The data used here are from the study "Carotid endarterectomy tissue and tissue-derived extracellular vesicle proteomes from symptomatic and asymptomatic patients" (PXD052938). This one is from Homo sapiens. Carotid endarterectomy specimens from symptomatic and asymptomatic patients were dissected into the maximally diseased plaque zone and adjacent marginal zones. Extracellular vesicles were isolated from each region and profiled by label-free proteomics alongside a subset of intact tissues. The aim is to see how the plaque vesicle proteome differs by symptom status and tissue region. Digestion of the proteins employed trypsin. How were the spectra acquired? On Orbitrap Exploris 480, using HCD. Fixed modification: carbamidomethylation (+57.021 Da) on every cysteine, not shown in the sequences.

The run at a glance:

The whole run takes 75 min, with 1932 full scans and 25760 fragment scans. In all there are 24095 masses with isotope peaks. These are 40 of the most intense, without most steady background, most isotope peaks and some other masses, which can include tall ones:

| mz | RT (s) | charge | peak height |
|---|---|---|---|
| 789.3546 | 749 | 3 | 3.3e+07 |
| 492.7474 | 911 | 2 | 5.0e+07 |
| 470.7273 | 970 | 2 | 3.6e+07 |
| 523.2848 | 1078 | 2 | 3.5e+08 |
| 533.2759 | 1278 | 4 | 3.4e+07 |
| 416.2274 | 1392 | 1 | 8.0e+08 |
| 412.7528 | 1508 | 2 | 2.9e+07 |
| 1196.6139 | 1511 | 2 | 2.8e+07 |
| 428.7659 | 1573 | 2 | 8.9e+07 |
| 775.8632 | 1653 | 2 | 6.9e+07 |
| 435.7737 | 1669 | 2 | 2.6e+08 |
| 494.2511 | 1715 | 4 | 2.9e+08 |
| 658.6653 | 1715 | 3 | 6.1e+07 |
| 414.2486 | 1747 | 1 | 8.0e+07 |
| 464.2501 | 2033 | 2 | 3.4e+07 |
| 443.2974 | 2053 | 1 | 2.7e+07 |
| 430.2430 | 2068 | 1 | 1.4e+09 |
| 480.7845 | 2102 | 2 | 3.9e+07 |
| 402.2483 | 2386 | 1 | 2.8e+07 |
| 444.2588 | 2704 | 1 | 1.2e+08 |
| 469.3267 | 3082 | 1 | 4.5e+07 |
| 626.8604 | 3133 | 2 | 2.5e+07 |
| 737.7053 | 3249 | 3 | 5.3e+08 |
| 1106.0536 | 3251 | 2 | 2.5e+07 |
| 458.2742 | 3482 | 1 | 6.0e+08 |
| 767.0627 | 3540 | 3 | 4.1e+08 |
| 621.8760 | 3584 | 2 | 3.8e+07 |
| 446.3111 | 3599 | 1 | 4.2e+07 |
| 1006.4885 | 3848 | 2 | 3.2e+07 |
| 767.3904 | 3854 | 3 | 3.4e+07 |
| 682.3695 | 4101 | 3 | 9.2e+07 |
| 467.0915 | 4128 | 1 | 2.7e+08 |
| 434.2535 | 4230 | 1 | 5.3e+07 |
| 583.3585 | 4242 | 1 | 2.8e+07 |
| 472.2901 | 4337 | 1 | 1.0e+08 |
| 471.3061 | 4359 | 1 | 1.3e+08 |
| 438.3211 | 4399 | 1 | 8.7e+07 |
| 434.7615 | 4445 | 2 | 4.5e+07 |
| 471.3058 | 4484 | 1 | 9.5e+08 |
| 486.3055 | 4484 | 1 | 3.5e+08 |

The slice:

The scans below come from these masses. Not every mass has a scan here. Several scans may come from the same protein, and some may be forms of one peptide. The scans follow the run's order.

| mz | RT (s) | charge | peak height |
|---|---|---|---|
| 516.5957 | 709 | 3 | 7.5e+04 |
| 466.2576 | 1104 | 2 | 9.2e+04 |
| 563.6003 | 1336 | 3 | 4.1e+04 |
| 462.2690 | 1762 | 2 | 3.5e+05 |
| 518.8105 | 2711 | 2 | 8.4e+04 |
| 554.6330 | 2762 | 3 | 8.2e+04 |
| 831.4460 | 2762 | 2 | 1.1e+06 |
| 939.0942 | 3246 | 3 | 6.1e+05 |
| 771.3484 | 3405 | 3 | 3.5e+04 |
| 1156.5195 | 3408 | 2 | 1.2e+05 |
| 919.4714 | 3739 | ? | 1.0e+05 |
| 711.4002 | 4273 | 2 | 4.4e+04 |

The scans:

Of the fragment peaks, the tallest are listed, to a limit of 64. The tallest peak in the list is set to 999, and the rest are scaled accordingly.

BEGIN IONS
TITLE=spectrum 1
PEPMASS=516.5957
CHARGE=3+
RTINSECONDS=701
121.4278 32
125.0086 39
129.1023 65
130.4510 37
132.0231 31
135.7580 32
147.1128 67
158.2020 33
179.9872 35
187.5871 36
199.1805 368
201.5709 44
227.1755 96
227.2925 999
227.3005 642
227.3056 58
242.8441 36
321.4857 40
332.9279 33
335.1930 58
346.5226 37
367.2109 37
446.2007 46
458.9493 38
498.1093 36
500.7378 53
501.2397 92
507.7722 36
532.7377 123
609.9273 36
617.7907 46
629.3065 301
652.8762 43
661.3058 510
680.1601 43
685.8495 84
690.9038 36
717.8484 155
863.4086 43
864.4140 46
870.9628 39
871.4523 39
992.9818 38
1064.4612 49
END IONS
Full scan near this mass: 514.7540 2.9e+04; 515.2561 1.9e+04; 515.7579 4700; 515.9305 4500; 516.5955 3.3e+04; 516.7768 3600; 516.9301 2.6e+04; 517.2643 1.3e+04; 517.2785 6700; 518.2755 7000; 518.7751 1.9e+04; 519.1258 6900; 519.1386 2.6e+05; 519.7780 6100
Plausible peptides:
1) IISGIHM[Oxidation]QTSESTK (90%)
Protein: Platelet endothelial cell adhesion molecule (PECAM1, P16284)
Fragment assignments: 129.1023 y1-18, 147.1128 y1, 199.1805 a2, 227.1755 b2, 335.1930 y3, 500.7378 y9-64^2+, 532.7377 y9^2+, 617.7907 y11^2+, 629.3065 y12-64^2+, 661.3058 y12^2+, 685.8495 y13-64^2+, 717.8484 y13^2+, 863.4086 y8-64, 864.4140 y8-64 M+1, 1064.4612 y9

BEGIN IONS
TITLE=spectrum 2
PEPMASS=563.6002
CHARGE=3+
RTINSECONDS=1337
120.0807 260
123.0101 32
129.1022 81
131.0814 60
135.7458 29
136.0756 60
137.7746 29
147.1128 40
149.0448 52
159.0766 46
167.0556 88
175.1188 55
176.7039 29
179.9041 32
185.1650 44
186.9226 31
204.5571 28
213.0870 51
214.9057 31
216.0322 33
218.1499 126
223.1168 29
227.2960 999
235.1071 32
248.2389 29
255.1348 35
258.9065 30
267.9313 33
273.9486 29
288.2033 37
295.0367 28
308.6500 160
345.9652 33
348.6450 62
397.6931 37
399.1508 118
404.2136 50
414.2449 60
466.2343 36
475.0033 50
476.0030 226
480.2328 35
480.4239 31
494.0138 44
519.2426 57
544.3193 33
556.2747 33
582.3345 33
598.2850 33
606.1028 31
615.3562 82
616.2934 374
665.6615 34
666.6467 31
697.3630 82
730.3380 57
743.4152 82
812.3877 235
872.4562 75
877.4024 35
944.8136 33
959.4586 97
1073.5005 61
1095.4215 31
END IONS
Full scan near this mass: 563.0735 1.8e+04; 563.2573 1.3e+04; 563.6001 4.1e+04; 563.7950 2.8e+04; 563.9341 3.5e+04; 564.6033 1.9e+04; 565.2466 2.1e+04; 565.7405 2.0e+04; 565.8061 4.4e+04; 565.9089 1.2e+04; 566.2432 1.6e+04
Plausible peptides:
1) GTVRPAN[Deamidated]DFNPDADAK (99%)
Protein: Annexin A6 (ANXA6, P08133)
Fragment assignments: 120.0807 imm F, 129.1022 y1-18, 131.0814 a2, 147.1128 y1, 159.0766 b2, 218.1499 y2, 308.6500 y6^2+, 397.6931 b8-18^2+, 399.1508 internal PAN[Deamidated]D, 404.2136 y4, 414.2449 b4, 480.2328 b9^2+, 519.2426 y5, 582.3345 b6, 598.2850 y6-18, 616.2934 y6, 697.3630 b7, 730.3380 y7, 812.3877 b8, 877.4024 y8, 959.4586 b9, 1073.5005 b10

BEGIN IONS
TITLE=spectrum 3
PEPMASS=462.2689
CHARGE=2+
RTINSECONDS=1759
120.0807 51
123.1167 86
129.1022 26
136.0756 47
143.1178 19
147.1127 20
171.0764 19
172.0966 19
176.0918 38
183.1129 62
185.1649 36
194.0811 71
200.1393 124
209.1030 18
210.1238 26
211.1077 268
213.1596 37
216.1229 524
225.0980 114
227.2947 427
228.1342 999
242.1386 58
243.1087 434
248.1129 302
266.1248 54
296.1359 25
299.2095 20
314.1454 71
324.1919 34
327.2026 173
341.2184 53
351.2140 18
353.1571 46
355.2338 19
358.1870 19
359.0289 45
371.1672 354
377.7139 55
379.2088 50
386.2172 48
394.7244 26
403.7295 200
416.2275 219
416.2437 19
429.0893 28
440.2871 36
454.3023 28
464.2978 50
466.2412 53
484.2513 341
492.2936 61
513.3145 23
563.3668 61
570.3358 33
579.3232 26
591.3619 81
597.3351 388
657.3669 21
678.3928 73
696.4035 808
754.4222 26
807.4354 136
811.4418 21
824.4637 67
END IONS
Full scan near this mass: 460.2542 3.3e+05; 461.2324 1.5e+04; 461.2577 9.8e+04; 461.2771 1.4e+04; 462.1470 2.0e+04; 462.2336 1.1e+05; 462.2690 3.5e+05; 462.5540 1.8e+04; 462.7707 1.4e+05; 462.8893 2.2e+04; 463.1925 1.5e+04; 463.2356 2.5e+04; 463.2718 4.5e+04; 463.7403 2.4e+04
Plausible peptides:
1) VQVLLGAHS (99%)
Protein: Complement factor D (CFD, P00746)
Fragment assignments: 185.1649 internal VL-28, 200.1393 a2, 209.1030 internal AH, 210.1238 b2-18, 211.1077 b2-17, 213.1596 internal VL, 225.0980 y2-18, 228.1342 b2, 243.1087 y2, 266.1248 internal GAH, 296.1359 y3-18, 299.2095 a3, 314.1454 y3, 327.2026 b3, 341.2184 internal QVL, 353.1571 y4-18, 355.2338 internal LLGA, 371.1672 y4, 379.2088 internal LGAH, 403.7295 y8-18^2+, 440.2871 b4, 454.3023 internal QVLL, 466.2412 y5-18, 484.2513 y5, 579.3232 y6-18, 597.3351 y6, 678.3928 y7-18, 696.4035 y7, 807.4354 y8-17, 824.4637 y8

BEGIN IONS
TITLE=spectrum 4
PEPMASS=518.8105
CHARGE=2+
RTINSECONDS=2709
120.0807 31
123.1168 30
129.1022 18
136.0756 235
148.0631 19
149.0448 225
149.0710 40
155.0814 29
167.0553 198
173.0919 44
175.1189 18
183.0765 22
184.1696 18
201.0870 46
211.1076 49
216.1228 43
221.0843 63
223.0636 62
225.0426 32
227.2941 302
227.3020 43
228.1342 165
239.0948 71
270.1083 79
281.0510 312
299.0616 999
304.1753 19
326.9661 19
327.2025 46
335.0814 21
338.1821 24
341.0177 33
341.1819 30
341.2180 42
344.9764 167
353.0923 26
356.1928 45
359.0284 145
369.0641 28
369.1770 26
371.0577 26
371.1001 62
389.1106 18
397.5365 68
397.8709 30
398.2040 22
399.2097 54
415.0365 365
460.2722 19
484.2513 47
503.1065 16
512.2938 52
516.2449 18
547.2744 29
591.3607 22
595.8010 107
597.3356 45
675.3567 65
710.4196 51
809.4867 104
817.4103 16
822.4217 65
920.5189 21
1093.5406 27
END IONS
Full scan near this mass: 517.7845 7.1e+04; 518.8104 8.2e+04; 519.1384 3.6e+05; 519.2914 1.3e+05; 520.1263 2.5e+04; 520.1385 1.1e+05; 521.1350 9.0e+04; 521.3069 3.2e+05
Against scan 3, the neutral mass is about 113.08 Da heavier. Shared peaks include scan 3's b2 and b3. Shifted by that mass: scan 3's y2 to 356.1928 (y3 here), y4 to 484.2513 (y5 here), y5 to 597.3356 (y6 here), y6 to 710.4196 (y7 here), y7 to 809.4867 (y8 here).
Plausible peptides:
1) VQVLLGAHSL (90%)
Protein: Complement factor D (CFD, P00746)
Fragment assignments: 211.1076 b2-17, 228.1342 b2, 327.2025 b3, 338.1821 y3-18, 356.1928 y3, 460.2722 y9-18^2+, 484.2513 y5, 597.3356 y6, 710.4196 y7, 809.4867 y8, 920.5189 y9-17

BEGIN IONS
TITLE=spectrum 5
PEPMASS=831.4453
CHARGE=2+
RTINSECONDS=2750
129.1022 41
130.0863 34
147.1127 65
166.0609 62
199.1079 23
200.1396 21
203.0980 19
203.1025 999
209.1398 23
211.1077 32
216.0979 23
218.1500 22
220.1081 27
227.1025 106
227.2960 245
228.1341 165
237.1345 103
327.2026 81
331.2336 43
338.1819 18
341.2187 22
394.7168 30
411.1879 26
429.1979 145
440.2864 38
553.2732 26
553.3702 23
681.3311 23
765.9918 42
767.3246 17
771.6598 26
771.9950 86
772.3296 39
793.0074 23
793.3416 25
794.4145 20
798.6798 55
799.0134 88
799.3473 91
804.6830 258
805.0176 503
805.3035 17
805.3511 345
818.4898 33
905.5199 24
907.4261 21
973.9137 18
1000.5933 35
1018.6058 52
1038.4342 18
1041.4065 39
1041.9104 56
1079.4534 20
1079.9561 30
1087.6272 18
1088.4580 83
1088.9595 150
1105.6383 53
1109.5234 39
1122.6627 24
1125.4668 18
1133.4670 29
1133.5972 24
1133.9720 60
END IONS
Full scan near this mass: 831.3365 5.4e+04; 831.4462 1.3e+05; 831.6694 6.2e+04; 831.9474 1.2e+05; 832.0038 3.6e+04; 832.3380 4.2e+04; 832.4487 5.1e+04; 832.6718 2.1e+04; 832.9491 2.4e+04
Relative to scan 4, the neutral mass is about 625.27 Da heavier. The peaks in common include scan 4's b2 and b3. Moved by the same mass: scan 4's y5 to 1109.5234 (y11 here).
Plausible peptides:
1) VQVLLGAHSLSQPEPS (99%)
Protein: Complement factor D (CFD, P00746)
Fragment assignments: 200.1396 a2, 203.1025 y2, 211.1077 b2-17, 228.1341 b2, 327.2026 b3, 338.1819 internal HSL, 341.2187 internal QVL, 411.1879 y4-18, 429.1979 y4, 440.2864 b4, 553.3702 b5, 818.4898 b8, 905.5199 b9, 1000.5933 b10-18, 1018.6058 b10, 1087.6272 b11-18, 1105.6383 b11, 1109.5234 y11

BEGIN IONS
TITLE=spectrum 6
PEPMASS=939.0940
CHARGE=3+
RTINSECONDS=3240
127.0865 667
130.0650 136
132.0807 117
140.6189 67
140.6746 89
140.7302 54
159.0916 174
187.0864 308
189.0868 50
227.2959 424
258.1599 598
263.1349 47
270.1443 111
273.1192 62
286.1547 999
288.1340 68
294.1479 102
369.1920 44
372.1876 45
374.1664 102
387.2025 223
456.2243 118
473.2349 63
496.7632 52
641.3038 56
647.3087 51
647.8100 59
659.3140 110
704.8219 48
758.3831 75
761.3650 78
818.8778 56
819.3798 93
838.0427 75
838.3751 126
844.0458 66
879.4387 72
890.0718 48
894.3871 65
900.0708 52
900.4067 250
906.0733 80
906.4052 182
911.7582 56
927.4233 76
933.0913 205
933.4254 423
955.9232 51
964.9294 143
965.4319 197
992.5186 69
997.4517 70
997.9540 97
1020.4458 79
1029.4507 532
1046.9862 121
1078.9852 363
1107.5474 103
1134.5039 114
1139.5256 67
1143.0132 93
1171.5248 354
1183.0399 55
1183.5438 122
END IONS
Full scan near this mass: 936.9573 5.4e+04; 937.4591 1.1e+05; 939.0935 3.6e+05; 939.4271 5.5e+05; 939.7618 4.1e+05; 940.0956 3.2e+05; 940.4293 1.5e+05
Plausible peptides:
1) VWTSGQVEEYDLDADDINSRVEM[Oxidation]K (99%)
Protein: Aquaporin-1 (AQP1, P29972)
Fragment assignments: 159.0916 imm W, 189.0868 internal TS, 258.1599 a2, 273.1192 internal SGQ, 286.1547 b2, 288.1340 internal WT, 294.1479 y2, 369.1920 b3-18, 372.1876 internal SGQV, 374.1664 internal TSGQ, 387.2025 b3, 456.2243 b4-18, 496.7632 y8^2+, 641.3038 b6-18, 647.3087 y11^2+, 647.8100 y11^2+ M+1, 659.3140 b6, 704.8219 y12^2+, 758.3831 b7, 761.3650 y13^2+, 818.8778 y14^2+, 819.3798 y14^2+ M+1, 844.0458 y22^3+, 879.4387 y7, 900.4067 y15^2+, 906.0733 y23^3+, 906.4052 y23^3+ M+1, 933.0913 precursor-18^3+, 933.4254 precursor-17^3+, 955.9232 y16-18^2+, 964.9294 y16^2+, 965.4319 y16^2+ M+1, 992.5186 y8, 997.4517 y17-64^2+, 997.9540 y17-64^2+ M+1, 1020.4458 y17-18^2+, 1029.4507 y17^2+, 1046.9862 y18-64^2+, 1078.9852 y18^2+, 1107.5474 y9, 1134.5039 y19-17^2+, 1139.5256 y20-64^2+, 1143.0132 y19^2+, 1171.5248 y20^2+

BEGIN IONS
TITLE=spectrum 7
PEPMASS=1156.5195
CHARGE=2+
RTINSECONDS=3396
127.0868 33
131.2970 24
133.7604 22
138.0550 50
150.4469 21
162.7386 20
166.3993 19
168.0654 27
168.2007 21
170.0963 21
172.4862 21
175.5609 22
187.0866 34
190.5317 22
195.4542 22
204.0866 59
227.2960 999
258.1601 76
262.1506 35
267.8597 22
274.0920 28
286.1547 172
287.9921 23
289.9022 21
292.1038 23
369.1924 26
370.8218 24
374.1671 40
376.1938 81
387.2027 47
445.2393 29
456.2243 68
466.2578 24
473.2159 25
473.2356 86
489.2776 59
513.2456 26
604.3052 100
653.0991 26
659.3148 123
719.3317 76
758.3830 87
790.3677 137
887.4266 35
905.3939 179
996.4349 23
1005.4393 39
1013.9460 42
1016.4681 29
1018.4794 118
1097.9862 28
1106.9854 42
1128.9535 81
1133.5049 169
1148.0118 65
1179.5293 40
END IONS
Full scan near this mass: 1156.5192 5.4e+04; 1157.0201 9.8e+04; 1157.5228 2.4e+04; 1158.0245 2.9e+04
Relative to scan 6, the neutral mass is about 503.24 Da lighter. The peaks in common include that scan's b2, b3, b6 and b7. Moved by the same mass: scan 6's y7 to 376.1938 (y3 here), y8 to 489.2776 (y4 here), y9 to 604.3052 (y5 here).
Plausible peptides:
1) VWTSGQVEEYDLDADDINSR (99%)
Protein: Aquaporin-1 (AQP1, P29972)
Fragment assignments: 258.1601 a2, 262.1506 y2, 286.1547 b2, 369.1924 b3-18, 374.1671 internal TSGQ, 376.1938 y3, 387.2027 b3, 456.2243 b4-18, 489.2776 y4, 513.2456 b5-18, 604.3052 y5, 659.3148 b6, 719.3317 y6, 758.3830 b7, 790.3677 y7, 887.4266 b8, 905.3939 y8, 1005.4393 y18-17^2+, 1013.9460 y18^2+, 1016.4681 b9, 1018.4794 y9, 1097.9862 y19-18^2+, 1106.9854 y19^2+, 1133.5049 y10, 1148.0118 precursor-17^2+, 1179.5293 b10

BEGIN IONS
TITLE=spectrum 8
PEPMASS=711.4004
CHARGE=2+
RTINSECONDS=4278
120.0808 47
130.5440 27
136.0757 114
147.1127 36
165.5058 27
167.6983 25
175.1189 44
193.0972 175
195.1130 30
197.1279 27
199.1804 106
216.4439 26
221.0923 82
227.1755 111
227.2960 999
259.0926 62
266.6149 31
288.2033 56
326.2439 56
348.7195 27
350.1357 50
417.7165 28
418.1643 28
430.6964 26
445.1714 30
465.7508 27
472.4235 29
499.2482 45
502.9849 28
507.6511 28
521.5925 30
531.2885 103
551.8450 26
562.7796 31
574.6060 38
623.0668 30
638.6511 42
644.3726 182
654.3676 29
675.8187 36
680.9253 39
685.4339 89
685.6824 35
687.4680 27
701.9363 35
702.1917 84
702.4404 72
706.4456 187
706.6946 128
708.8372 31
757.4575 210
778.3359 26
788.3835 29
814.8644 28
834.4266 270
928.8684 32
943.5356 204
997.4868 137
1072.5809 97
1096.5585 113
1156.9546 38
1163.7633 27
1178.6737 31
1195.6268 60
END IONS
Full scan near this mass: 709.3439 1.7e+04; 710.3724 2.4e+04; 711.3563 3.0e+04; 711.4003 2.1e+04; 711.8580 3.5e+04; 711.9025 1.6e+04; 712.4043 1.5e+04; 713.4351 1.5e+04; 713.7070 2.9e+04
Plausible peptides:
1) LLVVYPWTQRF (99%)
Protein: Hemoglobin subunit beta (HBB, P68871) (or a close relative)
Fragment assignments: 120.0808 imm F, 136.0757 imm Y, 199.1804 a2, 227.1755 b2, 326.2439 b3, 417.7165 y6^2+, 499.2482 y7^2+, 685.4339 b6, 834.4266 y6, 997.4868 y7, 1096.5585 y8, 1195.6268 y9

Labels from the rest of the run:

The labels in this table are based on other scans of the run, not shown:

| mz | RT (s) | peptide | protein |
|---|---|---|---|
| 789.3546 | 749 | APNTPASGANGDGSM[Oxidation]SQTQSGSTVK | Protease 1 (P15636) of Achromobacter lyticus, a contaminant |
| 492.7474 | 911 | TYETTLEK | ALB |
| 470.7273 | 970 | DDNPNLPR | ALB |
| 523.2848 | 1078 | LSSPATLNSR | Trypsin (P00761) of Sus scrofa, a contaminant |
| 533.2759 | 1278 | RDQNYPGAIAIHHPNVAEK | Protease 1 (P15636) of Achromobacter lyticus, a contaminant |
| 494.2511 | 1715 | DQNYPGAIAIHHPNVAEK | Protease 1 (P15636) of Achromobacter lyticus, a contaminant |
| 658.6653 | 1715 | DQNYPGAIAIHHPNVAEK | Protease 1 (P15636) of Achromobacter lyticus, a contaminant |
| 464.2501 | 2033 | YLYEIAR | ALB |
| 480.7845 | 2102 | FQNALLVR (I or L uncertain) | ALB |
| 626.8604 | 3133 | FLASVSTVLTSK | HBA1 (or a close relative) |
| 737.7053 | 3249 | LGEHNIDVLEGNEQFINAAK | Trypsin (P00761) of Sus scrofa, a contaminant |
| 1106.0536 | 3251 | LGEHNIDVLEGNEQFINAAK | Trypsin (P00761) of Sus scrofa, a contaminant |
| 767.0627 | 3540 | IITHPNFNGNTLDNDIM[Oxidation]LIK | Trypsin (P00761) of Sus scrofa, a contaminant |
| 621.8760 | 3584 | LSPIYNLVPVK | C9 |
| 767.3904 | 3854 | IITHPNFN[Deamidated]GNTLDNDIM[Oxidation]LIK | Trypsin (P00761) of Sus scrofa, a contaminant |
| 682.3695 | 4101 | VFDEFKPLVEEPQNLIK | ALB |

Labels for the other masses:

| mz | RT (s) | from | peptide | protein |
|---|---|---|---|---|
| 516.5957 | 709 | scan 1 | IISGIHM[Oxidation]QTSESTK | PECAM1 |
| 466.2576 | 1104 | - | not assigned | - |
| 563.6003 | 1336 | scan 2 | GTVRPAN[Deamidated]DFNPDADAK | ANXA6 |
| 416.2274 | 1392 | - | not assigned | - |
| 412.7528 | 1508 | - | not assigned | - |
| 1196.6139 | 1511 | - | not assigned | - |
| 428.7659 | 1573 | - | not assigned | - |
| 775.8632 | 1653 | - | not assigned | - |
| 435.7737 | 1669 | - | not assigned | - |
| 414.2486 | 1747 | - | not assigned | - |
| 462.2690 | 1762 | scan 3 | VQVLLGAHS | CFD |
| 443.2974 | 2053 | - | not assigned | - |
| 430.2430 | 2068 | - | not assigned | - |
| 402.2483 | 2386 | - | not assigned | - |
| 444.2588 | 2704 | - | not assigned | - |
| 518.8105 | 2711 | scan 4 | VQVLLGAHSL | CFD |
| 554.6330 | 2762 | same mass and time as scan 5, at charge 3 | VQVLLGAHSLSQPEPS | CFD |
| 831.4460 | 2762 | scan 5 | VQVLLGAHSLSQPEPS | CFD |
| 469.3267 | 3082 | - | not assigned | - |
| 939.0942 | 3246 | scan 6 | VWTSGQVEEYDLDADDINSRVEM[Oxidation]K | AQP1 |
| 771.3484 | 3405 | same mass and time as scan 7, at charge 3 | VWTSGQVEEYDLDADDINSR | AQP1 |
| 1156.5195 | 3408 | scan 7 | VWTSGQVEEYDLDADDINSR | AQP1 |
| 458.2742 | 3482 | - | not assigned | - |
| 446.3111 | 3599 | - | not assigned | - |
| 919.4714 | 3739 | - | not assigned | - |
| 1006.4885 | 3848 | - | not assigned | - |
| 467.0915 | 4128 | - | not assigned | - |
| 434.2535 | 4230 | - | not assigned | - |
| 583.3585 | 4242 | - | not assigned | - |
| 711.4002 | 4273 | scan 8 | LLVVYPWTQRF | HBB (or a close relative) |
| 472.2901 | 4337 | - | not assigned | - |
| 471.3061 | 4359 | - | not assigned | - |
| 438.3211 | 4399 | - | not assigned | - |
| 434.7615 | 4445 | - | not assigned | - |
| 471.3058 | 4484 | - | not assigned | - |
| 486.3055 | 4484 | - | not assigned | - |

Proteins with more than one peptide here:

- Scans 3, 4 and 5: 3 peptides of Complement factor D (CFD, P00746). These scans cover residues 76-91 of its 253 residues.
- Scans 6 and 7: 2 peptides of Aquaporin-1 (AQP1, P29972). These scans cover residues 244-267 of its 269 residues.